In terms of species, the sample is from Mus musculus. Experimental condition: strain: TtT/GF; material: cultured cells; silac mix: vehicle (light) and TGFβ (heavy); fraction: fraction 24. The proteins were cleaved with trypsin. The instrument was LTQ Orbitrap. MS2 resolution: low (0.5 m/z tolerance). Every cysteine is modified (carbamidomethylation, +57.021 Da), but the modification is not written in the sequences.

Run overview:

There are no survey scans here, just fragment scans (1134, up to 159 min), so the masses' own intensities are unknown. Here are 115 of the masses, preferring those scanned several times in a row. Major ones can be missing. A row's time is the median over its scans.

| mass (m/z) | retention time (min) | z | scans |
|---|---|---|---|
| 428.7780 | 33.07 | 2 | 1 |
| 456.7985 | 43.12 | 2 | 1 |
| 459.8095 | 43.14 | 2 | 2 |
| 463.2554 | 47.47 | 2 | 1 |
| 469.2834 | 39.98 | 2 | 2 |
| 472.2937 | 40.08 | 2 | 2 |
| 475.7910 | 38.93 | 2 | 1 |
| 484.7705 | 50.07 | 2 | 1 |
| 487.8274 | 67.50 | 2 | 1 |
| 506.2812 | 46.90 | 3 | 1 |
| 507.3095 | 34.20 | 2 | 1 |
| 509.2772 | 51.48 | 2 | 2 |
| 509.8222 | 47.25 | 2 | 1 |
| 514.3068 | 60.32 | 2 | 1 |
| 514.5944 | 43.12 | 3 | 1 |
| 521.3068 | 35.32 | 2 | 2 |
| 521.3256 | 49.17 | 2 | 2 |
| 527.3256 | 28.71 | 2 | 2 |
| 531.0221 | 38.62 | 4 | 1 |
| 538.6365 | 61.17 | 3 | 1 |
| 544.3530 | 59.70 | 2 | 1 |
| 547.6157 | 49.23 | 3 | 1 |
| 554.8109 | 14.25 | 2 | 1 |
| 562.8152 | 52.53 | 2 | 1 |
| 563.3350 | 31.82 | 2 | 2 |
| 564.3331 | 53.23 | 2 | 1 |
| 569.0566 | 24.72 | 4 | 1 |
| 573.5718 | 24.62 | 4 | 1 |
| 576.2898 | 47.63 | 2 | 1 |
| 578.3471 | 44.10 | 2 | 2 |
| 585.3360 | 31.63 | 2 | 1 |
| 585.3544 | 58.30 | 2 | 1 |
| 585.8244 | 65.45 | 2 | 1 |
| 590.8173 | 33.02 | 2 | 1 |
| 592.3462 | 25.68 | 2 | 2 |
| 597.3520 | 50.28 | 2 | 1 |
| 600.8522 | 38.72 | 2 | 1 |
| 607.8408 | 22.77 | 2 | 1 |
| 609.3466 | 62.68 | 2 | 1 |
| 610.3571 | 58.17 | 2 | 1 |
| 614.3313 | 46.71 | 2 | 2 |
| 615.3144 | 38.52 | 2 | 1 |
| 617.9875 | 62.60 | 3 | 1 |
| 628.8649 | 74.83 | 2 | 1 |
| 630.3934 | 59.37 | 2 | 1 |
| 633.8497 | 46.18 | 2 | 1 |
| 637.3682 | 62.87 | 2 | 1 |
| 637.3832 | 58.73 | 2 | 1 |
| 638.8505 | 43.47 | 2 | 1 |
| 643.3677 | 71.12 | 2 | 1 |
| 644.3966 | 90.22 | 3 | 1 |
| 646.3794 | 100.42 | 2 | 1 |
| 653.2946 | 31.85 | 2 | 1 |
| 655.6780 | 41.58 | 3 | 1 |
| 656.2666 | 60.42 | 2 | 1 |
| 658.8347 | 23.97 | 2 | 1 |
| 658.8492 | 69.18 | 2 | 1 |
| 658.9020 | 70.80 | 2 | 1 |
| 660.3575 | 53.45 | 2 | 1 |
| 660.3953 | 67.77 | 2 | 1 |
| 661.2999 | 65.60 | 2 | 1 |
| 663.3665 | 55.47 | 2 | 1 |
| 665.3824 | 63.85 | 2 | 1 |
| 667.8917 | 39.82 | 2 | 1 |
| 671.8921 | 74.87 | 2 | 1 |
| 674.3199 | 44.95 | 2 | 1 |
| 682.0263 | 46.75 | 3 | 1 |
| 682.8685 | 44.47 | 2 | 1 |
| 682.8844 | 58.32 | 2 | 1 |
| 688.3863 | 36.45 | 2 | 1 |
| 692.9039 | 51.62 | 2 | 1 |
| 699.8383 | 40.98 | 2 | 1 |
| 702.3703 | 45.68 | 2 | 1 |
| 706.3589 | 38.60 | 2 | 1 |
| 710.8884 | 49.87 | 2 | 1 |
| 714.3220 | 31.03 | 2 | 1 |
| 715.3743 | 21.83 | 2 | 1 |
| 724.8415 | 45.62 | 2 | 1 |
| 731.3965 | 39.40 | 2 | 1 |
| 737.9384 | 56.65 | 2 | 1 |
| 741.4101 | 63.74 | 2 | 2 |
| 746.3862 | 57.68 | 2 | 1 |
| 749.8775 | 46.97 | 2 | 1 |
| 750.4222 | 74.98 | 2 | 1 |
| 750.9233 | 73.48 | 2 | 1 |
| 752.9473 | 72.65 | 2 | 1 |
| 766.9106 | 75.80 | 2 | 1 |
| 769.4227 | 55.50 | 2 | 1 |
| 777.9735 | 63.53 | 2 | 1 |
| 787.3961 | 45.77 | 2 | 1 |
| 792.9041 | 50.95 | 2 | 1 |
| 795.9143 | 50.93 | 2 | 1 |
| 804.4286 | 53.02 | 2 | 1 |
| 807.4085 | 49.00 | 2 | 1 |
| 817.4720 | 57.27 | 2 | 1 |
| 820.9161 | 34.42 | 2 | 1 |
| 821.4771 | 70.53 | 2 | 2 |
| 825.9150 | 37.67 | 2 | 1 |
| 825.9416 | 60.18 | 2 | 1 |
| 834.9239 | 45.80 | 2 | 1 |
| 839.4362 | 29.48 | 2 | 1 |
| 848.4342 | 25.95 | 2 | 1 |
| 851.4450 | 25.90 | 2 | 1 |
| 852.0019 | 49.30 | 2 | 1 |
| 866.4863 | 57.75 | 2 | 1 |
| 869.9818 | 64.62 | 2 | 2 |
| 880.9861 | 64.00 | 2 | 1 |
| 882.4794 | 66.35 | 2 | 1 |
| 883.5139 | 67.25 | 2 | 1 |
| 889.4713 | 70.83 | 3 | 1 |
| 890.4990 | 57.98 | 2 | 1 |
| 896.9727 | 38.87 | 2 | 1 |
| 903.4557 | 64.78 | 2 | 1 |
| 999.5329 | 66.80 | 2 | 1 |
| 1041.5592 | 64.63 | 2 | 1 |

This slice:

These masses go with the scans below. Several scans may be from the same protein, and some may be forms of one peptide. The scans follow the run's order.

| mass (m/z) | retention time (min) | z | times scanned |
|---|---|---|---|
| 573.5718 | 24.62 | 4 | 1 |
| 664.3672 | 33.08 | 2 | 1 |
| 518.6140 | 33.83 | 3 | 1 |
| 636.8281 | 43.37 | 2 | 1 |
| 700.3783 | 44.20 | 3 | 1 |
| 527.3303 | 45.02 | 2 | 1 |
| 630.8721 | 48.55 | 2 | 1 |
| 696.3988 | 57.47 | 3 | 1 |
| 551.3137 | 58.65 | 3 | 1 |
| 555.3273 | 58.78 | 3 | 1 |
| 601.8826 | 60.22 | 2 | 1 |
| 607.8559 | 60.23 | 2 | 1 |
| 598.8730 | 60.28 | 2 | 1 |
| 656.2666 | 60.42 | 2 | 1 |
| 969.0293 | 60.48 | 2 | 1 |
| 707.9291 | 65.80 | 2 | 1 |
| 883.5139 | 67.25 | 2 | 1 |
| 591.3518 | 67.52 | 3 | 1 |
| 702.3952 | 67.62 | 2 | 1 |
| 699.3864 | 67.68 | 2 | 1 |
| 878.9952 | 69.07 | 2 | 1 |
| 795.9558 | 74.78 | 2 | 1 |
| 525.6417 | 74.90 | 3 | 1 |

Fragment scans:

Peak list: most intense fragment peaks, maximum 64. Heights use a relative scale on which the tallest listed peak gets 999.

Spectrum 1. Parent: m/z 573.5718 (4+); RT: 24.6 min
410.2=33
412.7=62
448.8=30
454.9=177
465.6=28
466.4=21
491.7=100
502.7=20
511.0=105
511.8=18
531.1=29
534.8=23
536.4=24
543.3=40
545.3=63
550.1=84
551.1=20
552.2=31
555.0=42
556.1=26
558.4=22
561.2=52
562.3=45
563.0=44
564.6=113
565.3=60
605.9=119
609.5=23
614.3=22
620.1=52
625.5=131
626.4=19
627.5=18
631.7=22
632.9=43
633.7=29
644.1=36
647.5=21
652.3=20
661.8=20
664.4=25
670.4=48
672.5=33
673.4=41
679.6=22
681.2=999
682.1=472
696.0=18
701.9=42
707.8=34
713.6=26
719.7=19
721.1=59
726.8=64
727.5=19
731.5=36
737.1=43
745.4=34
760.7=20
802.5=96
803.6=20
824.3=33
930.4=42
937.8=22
Peptide call: LGIK(+6)PESAQPHR(+6)PTTNPNTSK(+6) (prob. 0.99)
Peak annotations: y5 552.2 | y10(2+) 564.6 | y12(2+) +PH 681.2 | y15(3+) +SAQ 550.1 | y17(3+) +PE 625.5 | b8 802.5 | b9 +Q 930.4 | y12(3+) or y4 454.9 | b8 M+1 803.6

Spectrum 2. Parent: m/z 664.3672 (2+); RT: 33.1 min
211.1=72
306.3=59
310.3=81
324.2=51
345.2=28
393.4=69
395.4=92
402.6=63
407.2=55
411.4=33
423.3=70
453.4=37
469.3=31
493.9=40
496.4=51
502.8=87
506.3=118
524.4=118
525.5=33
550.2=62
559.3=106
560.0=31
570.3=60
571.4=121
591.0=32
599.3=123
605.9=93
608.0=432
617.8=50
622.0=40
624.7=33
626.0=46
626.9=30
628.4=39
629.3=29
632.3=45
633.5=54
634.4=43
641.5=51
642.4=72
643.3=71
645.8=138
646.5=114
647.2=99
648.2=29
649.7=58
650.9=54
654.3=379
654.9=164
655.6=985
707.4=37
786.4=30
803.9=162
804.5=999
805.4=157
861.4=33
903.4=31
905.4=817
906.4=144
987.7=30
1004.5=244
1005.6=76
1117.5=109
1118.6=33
Peptide call: LPLVTPHTQCR(+6) (prob. 0.99)
Peak annotations: y3 +QCR(+6) 469.3 | y4 +T 570.3 | y5 +H 707.4 | y6 +P 804.5 | y7 +T 905.4 | y8 +V 1004.5 | y8(2+) 502.8 | y9 +L 1117.5 | y9(2+) 559.3 | y10(2+) +P 608.0 | b2 +LP 211.1 | b3 +L 324.2 | b4 +V 423.3 | b5 +T 524.4 | y6-H2O 786.4 | b3-H2O 306.3 | b5-H2O 506.3 | p-H2O(2+) 655.6 | b5 M+1 525.5 | y6 M+1 805.4 | y7 M+1 906.4 | y8 M+1 1005.6 | y9 M+1 1118.6

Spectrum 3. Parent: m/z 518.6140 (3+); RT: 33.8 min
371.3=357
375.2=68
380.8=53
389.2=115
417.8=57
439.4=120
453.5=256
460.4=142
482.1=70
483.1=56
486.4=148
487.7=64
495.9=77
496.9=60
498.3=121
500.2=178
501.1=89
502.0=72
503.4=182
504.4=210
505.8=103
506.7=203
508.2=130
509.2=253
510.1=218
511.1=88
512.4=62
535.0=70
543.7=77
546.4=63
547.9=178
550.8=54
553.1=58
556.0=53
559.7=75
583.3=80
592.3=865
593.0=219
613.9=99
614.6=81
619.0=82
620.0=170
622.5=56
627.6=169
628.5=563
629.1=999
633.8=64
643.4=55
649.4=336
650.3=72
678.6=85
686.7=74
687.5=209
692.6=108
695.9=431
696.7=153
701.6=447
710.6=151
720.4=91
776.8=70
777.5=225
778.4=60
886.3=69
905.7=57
Peptide call: YK(+6)R(+6)PGYGAYDAFK(+6) (prob. 0.99)
Peak annotations: y3 +AFK(+6) 371.3 | y4 +D 486.4 | y5 +Y 649.4 | y6 +A 720.4 | y10(2+) 547.9 | y11(2+) +R(+6) 629.1 | y12(2+) +K(+6) 695.9 | b3 +YK(+6)R(+6) 460.4 | b5 +PG 614.6 | b7(2+) +YG 417.8 | b8 +A 905.7 | b8(2+) 453.5 | b9(2+) +Y 535.0 | b10(2+) +D 592.3 | b12(2+) +AF 701.6 | b11-H2O(2+) 619.0 | b12-H2O(2+) 692.6 | y7(2+) or b6(2+) 389.2 | b6 or y7 777.5 | y5 M+1 650.3

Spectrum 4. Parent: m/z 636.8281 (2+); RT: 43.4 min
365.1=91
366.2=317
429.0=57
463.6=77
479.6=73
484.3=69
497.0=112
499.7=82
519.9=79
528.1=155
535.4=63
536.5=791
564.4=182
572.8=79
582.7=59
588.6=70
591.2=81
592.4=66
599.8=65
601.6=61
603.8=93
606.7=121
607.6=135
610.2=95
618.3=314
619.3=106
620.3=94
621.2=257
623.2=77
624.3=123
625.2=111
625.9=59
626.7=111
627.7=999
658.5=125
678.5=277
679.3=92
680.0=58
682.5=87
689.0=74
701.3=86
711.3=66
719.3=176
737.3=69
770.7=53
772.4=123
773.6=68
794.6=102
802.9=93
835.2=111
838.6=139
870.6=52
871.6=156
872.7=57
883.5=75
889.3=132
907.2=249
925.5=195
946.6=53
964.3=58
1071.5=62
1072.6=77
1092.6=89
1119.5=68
Peptide call: VTFSCAAGLGQR(+6) (prob. 0.99)
Peak annotations: y3 +GQR(+6) 366.2 | y4 +L 479.6 | y5 +G 536.5 | y6 +A 607.6 | y7 +A 678.5 | y8 +C 838.6 | y9 +S 925.5 | y9(2+) 463.6 | y10 +F 1072.6 | b7 737.3 | b8 +G 794.6 | b11 +LGQ 1092.6 | b7-H2O 719.3 | b10-H2O 946.6 | p-H2O(2+) 627.7 | y7 M+1 679.3

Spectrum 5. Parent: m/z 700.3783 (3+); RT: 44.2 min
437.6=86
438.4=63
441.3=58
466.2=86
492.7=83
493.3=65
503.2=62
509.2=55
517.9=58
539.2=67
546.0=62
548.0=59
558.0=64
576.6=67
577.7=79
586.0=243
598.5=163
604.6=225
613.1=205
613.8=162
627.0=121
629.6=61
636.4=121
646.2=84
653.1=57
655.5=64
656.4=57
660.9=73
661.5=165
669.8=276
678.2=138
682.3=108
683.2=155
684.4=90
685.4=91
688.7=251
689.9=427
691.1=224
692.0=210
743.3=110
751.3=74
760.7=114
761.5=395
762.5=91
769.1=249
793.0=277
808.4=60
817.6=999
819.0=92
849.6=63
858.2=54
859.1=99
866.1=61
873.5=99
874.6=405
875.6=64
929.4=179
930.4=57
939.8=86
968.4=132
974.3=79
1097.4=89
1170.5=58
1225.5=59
Peptide call: YGMNPHQTPAQLYTLK(+6)PK(+6) (prob. 0.99)
Peak annotations: y5 598.5 | y6 +Y 761.5 | y7 +L 874.6 | y10(2+) +PAQ 586.0 | y11(2+) +T 636.4 | y13(2+) +HQ 769.1 | y14(2+) +P 817.6 | y17(2+) +GMN 968.4 | y17(3+) 646.2 | b4 466.2 | b8 929.4 | b10 +PA 1097.4 | b11 +Q 1225.5 | b12(2+) +L 669.8 | b13(2+) +Y 751.3 | b6-H2O 682.3 | b6-NH3 683.2 | b12-H2O(2+) 660.9 | b14-H2O(2+) 793.0 | y6 M+1 762.5 | y7 M+1 875.6 | b8 M+1 930.4

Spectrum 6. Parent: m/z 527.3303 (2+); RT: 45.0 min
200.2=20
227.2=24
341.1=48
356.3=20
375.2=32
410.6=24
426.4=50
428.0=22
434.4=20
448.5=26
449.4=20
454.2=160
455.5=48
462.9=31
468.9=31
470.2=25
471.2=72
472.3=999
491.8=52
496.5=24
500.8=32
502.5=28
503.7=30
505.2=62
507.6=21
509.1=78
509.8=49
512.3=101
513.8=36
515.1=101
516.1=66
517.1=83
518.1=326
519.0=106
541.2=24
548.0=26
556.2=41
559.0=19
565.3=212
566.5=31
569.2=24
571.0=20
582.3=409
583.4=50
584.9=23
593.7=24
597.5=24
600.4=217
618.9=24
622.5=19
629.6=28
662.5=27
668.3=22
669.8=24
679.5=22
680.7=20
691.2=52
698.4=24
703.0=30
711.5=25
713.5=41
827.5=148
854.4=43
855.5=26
Peptide call: LLNIQPPPR(+6) (prob. 0.99)
Peak annotations: y3 +PPR(+6) 375.2 | y4 +P 472.3 | y5 +Q 600.4 | y6 +I 713.5 | y7 +N 827.5 | b2 +LL 227.2 | b3 +N 341.1 | b4 +I 454.2 | b5 +Q 582.3 | b6 +P 679.5 | b5-NH3 565.3 | p-H2O(2+) 518.1

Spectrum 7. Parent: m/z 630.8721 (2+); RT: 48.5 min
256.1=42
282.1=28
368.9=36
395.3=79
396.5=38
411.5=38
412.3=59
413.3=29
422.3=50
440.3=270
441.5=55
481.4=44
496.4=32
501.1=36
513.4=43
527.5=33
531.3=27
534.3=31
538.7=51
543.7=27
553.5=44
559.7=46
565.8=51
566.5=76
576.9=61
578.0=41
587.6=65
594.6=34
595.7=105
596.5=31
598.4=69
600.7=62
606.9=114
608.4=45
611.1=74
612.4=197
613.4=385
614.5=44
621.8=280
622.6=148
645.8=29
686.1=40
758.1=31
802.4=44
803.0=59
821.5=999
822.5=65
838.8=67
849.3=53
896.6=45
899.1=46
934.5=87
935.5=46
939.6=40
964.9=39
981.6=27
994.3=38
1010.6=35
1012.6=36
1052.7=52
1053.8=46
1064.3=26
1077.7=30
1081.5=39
Peptide call: ALAALPSAGSLQR(+6) (prob. 0.95)
Peak annotations: y5 566.5 | y8 +PSA 821.5 | y9 +L 934.5 | y12(2+) +LAA 595.7 | b3 +ALA 256.1 | b5 +AL 440.3 | a5 412.3 | p-H2O(2+) 621.8 | b5 M+1 441.5 | y8 M+1 822.5 | y9 M+1 935.5

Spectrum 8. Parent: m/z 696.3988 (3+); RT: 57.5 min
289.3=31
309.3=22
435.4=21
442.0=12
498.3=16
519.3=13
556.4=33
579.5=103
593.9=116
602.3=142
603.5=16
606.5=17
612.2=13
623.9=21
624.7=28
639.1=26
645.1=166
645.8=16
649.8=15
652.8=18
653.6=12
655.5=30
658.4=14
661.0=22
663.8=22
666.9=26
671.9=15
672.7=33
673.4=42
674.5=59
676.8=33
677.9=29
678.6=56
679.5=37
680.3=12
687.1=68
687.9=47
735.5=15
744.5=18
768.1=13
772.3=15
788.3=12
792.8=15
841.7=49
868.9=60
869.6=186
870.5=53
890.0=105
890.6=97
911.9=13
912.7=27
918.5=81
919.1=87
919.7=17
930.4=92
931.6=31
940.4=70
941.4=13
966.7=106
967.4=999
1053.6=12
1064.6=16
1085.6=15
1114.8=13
Peptide call: GPPGPPGLAGEPGK(+6)PGIPGLPGR(+6) (prob. 0.99)
Peak annotations: y6 602.3 | y9 +PGI 869.6 | y9(2+) 435.4 | y12(2+) +PGK(+6) 579.5 | y14(2+) +GE 672.7 | y18(2+) 841.7 | y19(2+) +P 890.0 | y19(3+) 593.9 | y20(2+) +G 918.5 | y21(2+) +P 967.4 | y21(3+) 645.1 | b4 309.3 | b8 673.4 | b11 +AGE 930.4 | b16(2+) 687.1 | b8-H2O 655.5 | y6 M+1 603.5 | y9 M+1 870.5 | b11 M+1 931.6

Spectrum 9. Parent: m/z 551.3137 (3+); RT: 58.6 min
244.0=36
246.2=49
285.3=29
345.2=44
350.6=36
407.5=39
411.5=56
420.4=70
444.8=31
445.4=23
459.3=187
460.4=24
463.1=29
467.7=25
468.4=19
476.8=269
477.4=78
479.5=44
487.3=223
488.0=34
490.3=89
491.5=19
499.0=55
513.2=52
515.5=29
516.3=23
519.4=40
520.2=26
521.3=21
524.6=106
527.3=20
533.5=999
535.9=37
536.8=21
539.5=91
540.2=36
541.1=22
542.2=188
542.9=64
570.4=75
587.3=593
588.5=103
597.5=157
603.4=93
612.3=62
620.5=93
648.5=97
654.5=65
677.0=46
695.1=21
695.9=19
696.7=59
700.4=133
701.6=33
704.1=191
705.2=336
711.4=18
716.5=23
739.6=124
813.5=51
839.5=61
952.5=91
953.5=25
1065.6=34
Peptide call: DQLRPTQLLQNVAR (prob. 0.99)
Peak annotations: y2 +AR 246.2 | y3 +V 345.2 | y4 +N 459.3 | y5 +Q 587.3 | y6 +L 700.4 | y7 +L 813.5 | y7(2+) 407.5 | y11(2+) 648.5 | y12(2+) +L 705.2 | b2 +DQ 244.0 | b6 711.4 | b7 +Q 839.5 | b7(2+) 420.4 | b8 +L 952.5 | b8(2+) 476.8 | b9 +L 1065.6 | b9(2+) 533.5 | b10(2+) +Q 597.5 | b11(2+) +N 654.5 | b12(2+) +V 704.1 | b13(2+) +A 739.6 | b9-H2O(2+) 524.6 | y4 M+1 460.4 | y5 M+1 588.5 | y6 M+1 701.6 | b8 M+1 953.5

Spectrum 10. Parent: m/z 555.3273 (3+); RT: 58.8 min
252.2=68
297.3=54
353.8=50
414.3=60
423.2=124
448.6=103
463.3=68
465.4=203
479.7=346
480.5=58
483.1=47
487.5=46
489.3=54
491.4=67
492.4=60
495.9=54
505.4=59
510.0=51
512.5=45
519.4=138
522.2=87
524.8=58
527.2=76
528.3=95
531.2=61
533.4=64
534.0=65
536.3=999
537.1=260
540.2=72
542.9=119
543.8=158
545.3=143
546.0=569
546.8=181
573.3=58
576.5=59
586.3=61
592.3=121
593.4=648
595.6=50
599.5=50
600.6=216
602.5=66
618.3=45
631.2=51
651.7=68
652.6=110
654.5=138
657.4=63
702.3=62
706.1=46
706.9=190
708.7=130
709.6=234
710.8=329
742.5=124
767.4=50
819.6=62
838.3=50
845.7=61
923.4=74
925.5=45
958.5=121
Peptide call: DQLR(+6)PTQLLQNVAR(+6) (prob. 0.99)
Peak annotations: y2 +AR(+6) 252.2 | y4 +NV 465.4 | y5 +Q 593.4 | y6(2+) +L 353.8 | y7 +L 819.6 | y11(2+) 654.5 | y12(2+) +L 710.8 | b4 519.4 | b7 +PTQ 845.7 | b7(2+) 423.2 | b8 +L 958.5 | b8(2+) 479.7 | b9(2+) +L 536.3 | b10(2+) +Q 600.6 | b12(2+) +NV 706.9 | b13(2+) +A 742.5

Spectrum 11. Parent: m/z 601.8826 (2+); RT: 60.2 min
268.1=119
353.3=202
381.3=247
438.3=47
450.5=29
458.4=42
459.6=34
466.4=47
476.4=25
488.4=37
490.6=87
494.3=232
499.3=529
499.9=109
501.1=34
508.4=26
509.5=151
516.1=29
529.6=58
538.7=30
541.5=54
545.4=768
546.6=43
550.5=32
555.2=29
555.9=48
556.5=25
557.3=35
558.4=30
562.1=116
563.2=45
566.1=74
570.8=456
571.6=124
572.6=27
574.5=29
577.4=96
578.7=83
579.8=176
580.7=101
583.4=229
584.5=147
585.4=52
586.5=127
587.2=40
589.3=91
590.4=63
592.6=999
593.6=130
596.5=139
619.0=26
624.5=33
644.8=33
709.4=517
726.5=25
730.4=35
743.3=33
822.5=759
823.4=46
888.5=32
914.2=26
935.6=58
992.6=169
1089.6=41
Peptide call: IPGIIISASAVR(+6) (prob. 0.99)
Peak annotations: y4 438.3 | y5 +A 509.5 | y6 +S 596.5 | y7 +I 709.4 | y8 +I 822.5 | y9 +I 935.6 | y10 +G 992.6 | y11(2+) +P 545.4 | b3 +IPG 268.1 | b4 +I 381.3 | b5 +I 494.3 | b5-H2O 476.4 | b6-H2O 589.3 | a4 353.3 | a5 466.4 | p-H2O(2+) 592.6 | y8 M+1 823.4

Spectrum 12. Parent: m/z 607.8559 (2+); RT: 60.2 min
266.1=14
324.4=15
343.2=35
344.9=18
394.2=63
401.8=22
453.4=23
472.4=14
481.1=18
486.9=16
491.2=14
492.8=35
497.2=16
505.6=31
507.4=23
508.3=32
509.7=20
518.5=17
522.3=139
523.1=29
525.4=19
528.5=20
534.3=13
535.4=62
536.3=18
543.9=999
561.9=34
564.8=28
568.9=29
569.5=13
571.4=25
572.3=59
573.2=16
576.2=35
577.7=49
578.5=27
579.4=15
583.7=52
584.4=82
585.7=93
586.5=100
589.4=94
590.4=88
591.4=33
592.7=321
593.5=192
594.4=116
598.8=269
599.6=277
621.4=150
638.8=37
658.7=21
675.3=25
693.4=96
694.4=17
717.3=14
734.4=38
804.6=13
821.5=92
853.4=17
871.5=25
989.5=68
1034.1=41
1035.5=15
Peptide call: AGPPASIVPLMR(+6) (prob. 0.99)
Peak annotations: y4 522.3 | y5 +V 621.4 | y6 +I 734.4 | y7 +S 821.5 | y9 +PA 989.5 | y10(2+) +P 543.9 | y11(2+) +G 572.3 | b5 394.2 | b8 +SIV 693.4 | b7-H2O 576.2 | b8-H2O 675.3 | p-H2O(2+) 598.8 | y4 M+1 523.1 | b8 M+1 694.4

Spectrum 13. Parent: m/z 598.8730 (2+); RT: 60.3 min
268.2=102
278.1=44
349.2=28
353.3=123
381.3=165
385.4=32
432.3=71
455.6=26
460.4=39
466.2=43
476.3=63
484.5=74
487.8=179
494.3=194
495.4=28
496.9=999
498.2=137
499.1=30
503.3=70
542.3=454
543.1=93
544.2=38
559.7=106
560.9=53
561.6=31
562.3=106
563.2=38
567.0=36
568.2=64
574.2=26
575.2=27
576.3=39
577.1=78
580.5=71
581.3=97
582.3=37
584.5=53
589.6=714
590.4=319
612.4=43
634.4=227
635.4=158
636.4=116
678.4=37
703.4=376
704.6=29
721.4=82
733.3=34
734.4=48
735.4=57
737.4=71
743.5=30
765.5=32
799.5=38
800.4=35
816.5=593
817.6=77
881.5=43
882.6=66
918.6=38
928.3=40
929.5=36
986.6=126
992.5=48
Compared with scan 11, the neutral mass is about 6.02 Da lighter. Recurring here: that scan's b3, b4 and b5. Shifted by that mass: that scan's y4 to 432.3, y5 to 503.3, y7 to 703.4, y8 to 816.5, y10 to 986.6.
Peptide call: IPGIIISASAVR (prob. 0.99)
Peak annotations: y4 432.3 | y5 +A 503.3 | y7 +IS 703.4 | y8 +I 816.5 | y10 +GI 986.6 | y11(2+) +P 542.3 | b3 +IPG 268.2 | b4 +I 381.3 | b5 +I 494.3 | b8 +ISA 765.5 | y8-NH3 799.5 | b5-H2O 476.3 | a4 353.3 | p-H2O(2+) 589.6 | b5 M+1 495.4 | y7 M+1 704.6 | y8 M+1 817.6

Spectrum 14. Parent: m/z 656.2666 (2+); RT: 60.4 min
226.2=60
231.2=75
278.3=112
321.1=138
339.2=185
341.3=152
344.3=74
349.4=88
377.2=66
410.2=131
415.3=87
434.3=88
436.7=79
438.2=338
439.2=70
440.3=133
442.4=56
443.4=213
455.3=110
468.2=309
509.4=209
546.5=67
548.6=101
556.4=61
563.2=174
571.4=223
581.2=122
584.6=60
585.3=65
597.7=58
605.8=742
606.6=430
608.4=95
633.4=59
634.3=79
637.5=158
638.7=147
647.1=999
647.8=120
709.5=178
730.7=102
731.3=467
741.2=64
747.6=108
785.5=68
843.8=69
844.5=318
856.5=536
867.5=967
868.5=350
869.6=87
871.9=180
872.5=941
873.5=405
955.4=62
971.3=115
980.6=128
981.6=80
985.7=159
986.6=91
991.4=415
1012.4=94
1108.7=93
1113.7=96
Peptide call: CCFLCMVCR(+6) (prob. 0.99)
Peak annotations: y2 +CR(+6) 341.3 | y3 +V 440.3 | y4 +M 571.4 | y5 +C 731.3 | y6 +L 844.5 | y7 +F 991.4 | b2 +CC 321.1 | b3 +F 468.2 | b4 +L 581.2 | b5 +C 741.2 | b6 +M 872.5 | b7 +V 971.3 | b4-H2O 563.2 | p-H2O(2+) 647.1 | b6 M+1 873.5

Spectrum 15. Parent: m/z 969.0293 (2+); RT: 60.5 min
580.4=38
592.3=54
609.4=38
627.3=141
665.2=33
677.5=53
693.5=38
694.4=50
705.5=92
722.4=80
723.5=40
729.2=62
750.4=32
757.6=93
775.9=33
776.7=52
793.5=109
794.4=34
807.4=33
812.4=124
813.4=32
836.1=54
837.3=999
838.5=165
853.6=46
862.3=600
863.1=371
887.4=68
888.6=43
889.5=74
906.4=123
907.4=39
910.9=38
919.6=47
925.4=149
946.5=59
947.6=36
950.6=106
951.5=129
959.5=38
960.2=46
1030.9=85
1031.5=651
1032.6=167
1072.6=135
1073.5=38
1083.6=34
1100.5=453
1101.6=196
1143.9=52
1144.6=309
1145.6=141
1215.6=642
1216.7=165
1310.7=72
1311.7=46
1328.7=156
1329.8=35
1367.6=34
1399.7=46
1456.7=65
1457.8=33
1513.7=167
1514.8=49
Peptide call: VNPLGGAIALGHPLGCTGAR(+6) (prob. 0.99)
Peak annotations: y6 627.3 | y8 +PL 837.3 | y10 +GH 1031.5 | y11 +L 1144.6 | y12 +A 1215.6 | y13 +I 1328.7 | y14 +A 1399.7 | y15 +G 1456.7 | y16 +G 1513.7 | y16(2+) 757.6 | y18(2+) +PL 862.3 | y19(2+) +N 919.6 | b9 793.5 | b10 +L 906.4 | b12 +GH 1100.5 | b15 +PLG 1367.6 | b7-NH3 592.3 | b8-NH3 705.5 | b10-NH3 889.5 | b11-NH3 946.5 | b12-NH3 1083.6 | a8 694.4 | a12 1072.6 | b9 M+1 794.4 | y8 M+1 838.5 | b10 M+1 907.4 | b11-NH3 M+1 947.6 | y10 M+1 1032.6 | b12 M+1 1101.6 | y11 M+1 1145.6 | y12 M+1 1216.7 | y13 M+1 1329.8 | y15 M+1 1457.8 | y16 M+1 1514.8

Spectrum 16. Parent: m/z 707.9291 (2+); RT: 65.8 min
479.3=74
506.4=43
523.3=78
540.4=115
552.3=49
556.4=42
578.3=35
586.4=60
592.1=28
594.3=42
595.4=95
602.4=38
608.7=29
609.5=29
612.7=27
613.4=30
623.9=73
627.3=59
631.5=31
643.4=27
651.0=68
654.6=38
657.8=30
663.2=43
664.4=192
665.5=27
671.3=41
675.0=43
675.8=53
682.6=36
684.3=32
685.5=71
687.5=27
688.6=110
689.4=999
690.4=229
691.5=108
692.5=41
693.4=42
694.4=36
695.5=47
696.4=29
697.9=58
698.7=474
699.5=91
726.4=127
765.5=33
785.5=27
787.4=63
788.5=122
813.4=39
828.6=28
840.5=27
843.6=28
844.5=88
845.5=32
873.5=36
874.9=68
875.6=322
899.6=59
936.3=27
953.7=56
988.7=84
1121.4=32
Peptide call: ALNQLSVPLGQLR(+6) (prob. 0.99)
Peak annotations: y4 479.3 | y6 +PL 689.4 | y7 +V 788.5 | y8 +S 875.6 | y9 +L 988.7 | b5 540.4 | b6 +S 627.3 | b7 +V 726.4 | b5-NH3 523.3 | p-H2O(2+) 698.7 | y6 M+1 690.4

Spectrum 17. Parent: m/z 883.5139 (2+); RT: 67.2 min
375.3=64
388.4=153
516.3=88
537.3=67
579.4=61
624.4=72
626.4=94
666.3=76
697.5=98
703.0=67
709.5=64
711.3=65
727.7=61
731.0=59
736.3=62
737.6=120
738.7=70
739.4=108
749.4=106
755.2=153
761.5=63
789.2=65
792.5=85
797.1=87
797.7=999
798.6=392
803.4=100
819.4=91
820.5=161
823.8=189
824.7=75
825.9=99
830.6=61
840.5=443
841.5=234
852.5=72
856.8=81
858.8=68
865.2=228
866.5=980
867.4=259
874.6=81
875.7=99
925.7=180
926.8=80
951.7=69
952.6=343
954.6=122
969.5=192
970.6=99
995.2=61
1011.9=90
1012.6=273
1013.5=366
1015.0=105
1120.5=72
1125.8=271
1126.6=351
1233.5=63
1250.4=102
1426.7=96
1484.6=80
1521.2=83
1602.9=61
Peptide call: LQVSNVLSQPLAQAAVK (prob. 0.90)
Peak annotations: y4 388.4 | y5 +Q 516.3 | y8 +PLA 797.7 | y9 +Q 925.7 | y10 +S 1012.6 | y11 +L 1125.8 | b9 969.5 | b6-NH3 624.4 | b7-H2O 736.3 | b7-NH3 737.6 | b9-H2O 951.7 | b9-NH3 952.6 | b16-NH3 1602.9 | p-H2O(2+) 874.6 | b7-NH3 M+1 738.7 | y8 M+1 798.6 | y9 M+1 926.8 | b9 M+1 970.6

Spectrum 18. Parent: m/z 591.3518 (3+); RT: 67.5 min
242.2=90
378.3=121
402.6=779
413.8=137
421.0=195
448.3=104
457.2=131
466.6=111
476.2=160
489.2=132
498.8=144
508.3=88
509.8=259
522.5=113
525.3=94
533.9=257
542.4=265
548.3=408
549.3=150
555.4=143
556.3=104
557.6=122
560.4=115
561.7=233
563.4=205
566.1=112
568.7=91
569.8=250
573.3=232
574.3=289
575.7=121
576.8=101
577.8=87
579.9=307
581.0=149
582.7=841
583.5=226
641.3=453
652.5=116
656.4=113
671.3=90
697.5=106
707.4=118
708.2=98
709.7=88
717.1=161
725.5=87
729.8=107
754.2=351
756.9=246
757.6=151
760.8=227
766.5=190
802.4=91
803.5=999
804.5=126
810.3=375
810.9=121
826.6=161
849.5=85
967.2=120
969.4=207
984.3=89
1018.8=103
Peptide call: LQVSNVLSQPLAQAAVK(+6) (prob. 0.90)
Peak annotations: y8 803.5 | y8(2+) 402.6 | y10(2+) +SQ 509.8 | b2 +LQ 242.2 | b5 +VSN 542.4 | b6 +V 641.3 | b7 +L 754.2 | b9 +SQ 969.4 | b10(2+) +P 533.9 | b14(2+) 725.5 | b15(2+) +A 760.8 | b16(2+) +V 810.3 | y8 M+1 804.5

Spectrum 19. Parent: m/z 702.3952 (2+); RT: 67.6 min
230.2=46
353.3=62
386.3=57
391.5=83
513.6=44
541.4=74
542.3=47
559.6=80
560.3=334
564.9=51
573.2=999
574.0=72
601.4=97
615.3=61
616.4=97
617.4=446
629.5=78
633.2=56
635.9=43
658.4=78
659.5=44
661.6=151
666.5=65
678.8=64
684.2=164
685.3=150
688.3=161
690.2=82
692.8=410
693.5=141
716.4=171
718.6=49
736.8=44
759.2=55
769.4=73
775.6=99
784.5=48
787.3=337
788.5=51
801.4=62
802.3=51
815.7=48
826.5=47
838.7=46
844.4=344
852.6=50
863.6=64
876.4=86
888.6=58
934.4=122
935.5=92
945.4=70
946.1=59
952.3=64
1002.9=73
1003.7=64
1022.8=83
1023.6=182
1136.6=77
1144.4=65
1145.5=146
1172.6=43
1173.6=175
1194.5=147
Peptide call: GPILCFVGPPGVGK(+6) (prob. 0.99)
Peak annotations: y6 560.3 | y7 +G 617.4 | y8 +V 716.4 | y10 +CF 1023.6 | y11 +L 1136.6 | b6 688.3 | b7 +V 787.3 | b8 +G 844.4 | b12 1194.5 | b7-H2O 769.4 | a4 353.3 | p-H2O(2+) 693.5 | b7 M+1 788.5

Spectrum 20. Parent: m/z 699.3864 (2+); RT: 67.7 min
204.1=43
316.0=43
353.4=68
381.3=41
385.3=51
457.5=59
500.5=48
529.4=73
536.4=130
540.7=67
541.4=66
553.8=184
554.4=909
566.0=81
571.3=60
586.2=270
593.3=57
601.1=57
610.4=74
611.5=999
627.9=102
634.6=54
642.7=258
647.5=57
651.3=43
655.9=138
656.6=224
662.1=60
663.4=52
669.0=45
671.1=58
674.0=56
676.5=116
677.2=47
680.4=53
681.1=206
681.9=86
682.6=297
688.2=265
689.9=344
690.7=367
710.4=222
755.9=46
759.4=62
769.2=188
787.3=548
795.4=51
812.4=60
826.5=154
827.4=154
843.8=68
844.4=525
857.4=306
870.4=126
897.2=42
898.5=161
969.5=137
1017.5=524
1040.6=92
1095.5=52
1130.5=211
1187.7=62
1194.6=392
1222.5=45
Relative to scan 19, the neutral mass is about 6.02 Da lighter. Shared peaks include that scan's b6, b7, b8 and b12. Moved by the same mass: scan 19's y6 to 554.4, y7 to 611.5, y8 to 710.4, y10 to 1017.5, y11 to 1130.5.
Peptide call: GPILCFVGPPGVGK (prob. 0.99)
Peak annotations: y2 +GK 204.1 | y5 +PGV 457.5 | y6 +P 554.4 | y7 +G 611.5 | y8 +V 710.4 | y9 +F 857.4 | y10 +C 1017.5 | y11 +L 1130.5 | y11(2+) 566.0 | y13(2+) +PI 671.1 | b4 381.3 | b5 +C 541.4 | b6 +F 688.2 | b7 +V 787.3 | b8 +G 844.4 | b11 +PPG 1095.5 | b12 +V 1194.6 | y6-H2O 536.4 | y7-H2O 593.3 | b7-H2O 769.2 | b8-H2O 826.5 | a4 353.4 | a7 759.4 | p-H2O(2+) 690.7

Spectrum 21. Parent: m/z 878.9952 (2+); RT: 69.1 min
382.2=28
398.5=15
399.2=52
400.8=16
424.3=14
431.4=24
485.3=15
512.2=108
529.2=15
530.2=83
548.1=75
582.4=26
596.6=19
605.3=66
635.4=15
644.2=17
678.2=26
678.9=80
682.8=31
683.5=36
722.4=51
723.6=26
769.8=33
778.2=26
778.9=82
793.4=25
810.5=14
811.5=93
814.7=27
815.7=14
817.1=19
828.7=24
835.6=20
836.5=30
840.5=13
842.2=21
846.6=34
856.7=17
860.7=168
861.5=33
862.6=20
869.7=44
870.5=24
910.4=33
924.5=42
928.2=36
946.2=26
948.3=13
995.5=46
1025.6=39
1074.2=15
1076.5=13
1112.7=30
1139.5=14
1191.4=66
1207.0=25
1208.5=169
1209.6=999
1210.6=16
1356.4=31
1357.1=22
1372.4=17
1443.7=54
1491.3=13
Peptide call: VTLSFPSTLQTGTGTLK(+6) (prob. 0.99)
Peak annotations: y4 424.3 | y6 +GT 582.4 | y7 +T 683.5 | y8 +Q 811.5 | y9 +L 924.5 | y10 +T 1025.6 | y11 +S 1112.7 | y12 +P 1209.6 | y12(2+) 605.3 | y13(2+) +F 678.9 | y14 +S 1443.7 | y14(2+) 722.4 | y15(2+) +L 778.9 | y8-H2O 793.4 | b5-H2O 530.2 | y12 M+1 1210.6

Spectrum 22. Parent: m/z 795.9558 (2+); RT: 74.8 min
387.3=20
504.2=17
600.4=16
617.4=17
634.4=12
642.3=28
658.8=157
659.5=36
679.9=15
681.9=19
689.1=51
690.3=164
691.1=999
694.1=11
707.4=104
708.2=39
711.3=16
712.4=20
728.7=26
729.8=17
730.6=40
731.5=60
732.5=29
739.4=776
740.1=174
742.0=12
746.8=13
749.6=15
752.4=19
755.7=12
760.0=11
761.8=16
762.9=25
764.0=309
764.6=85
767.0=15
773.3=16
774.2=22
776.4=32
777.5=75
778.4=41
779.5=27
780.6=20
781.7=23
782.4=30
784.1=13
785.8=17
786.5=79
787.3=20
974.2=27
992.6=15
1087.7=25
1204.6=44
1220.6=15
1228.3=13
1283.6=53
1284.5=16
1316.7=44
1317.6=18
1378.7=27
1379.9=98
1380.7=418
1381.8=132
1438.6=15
Peptide call: IPPPVIM(ox)VQNVSFK(+6) (prob. 0.99)
Peak annotations: y11 1283.6 | y11(2+) 642.3 | y12 +P 1380.7 | y12(2+) 691.1 | y13(2+) +P 739.4 | b7 764.6 | b11 1204.6 | y11 M+1 1284.5 | y12 M+1 1381.8

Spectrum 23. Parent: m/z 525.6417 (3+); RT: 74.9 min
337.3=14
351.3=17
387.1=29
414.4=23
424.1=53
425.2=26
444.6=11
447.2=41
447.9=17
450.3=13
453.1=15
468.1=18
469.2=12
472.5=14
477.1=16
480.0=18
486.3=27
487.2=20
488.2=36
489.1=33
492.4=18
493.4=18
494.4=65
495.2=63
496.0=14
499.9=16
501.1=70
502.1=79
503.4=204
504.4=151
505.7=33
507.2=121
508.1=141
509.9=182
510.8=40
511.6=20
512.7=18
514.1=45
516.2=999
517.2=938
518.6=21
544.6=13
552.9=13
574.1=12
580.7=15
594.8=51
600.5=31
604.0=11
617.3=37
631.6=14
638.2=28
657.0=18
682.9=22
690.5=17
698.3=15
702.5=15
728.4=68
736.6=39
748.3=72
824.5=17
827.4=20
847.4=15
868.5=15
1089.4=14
Peptide call: IPPPVIMVQNVSFK(+6) (prob. 0.90)
Peak annotations: y6 728.4 | y7(2+) +V 414.4 | y12(2+) 682.9 | b6 617.3 | b7 +M 748.3 | b9(2+) +VQ 488.2 | b11(2+) +NV 594.8 | b12(2+) +S 638.2

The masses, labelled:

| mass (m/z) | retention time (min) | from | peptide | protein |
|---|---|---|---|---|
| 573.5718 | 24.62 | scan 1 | LGIK(+6)PESAQPHR(+6)PTTNPNTSK(+6) | Csrp2 |
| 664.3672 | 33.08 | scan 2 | LPLVTPHTQCR(+6) | Psmc1 |
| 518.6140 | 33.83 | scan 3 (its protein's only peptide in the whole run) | YK(+6)R(+6)PGYGAYDAFK(+6) | Eif2s1 (rests on one peptide) |
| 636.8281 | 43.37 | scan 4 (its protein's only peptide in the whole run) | VTFSCAAGLGQR(+6) | Dctn1 (rests on one peptide) |
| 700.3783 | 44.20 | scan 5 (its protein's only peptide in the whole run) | YGMNPHQTPAQLYTLK(+6)PK(+6) | Atic (rests on one peptide) |
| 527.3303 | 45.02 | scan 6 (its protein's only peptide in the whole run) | LLNIQPPPR(+6) | Ndufs2 (rests on one peptide) |
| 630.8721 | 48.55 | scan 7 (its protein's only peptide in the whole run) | ALAALPSAGSLQR(+6) | Scrib (rests on one peptide) |
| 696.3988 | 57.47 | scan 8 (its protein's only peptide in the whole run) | GPPGPPGLAGEPGK(+6)PGIPGLPGR(+6) | Col7a1 (rests on one peptide) |
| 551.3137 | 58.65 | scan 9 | DQLRPTQLLQNVAR | Myof |
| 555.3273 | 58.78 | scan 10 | DQLR(+6)PTQLLQNVAR(+6) | Myof |
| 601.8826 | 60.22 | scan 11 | IPGIIISASAVR(+6) | Mcm5 |
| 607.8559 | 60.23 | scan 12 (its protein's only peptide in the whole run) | AGPPASIVPLMR(+6) | Pak4 (rests on one peptide) |
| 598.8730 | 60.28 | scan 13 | IPGIIISASAVR | Mcm5 |
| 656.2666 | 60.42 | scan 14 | CCFLCMVCR(+6) | Csrp2 |
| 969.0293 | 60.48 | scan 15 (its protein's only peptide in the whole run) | VNPLGGAIALGHPLGCTGAR(+6) | Acaa1a (or a close relative) (rests on one peptide) |
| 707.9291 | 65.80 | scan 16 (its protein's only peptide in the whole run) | ALNQLSVPLGQLR(+6) | Cog2 (rests on one peptide) |
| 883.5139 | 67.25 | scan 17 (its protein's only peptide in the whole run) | LQVSNVLSQPLAQAAVK | Rpn2 (rests on one peptide) |
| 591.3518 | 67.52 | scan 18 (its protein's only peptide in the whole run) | LQVSNVLSQPLAQAAVK(+6) | Rpn2 (rests on one peptide) |
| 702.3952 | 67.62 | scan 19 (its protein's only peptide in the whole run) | GPILCFVGPPGVGK(+6) | Lonp2 (rests on one peptide) |
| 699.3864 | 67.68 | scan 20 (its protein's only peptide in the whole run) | GPILCFVGPPGVGK | Lonp2 (rests on one peptide) |
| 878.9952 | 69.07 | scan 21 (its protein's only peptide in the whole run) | VTLSFPSTLQTGTGTLK(+6) | Npepps (rests on one peptide) |
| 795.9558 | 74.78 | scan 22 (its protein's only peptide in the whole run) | IPPPVIM(ox)VQNVSFK(+6) | Abcf2 (rests on one peptide) |
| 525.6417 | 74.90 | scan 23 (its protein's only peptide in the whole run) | IPPPVIMVQNVSFK(+6) | Abcf2 (rests on one peptide) |

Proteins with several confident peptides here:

- Scans 1 and 14: 2 peptides of Cysteine and glycine-rich protein 2 (Csrp2, P97314). These scans cover residues 33-41 and 88-108 of its 193 residues.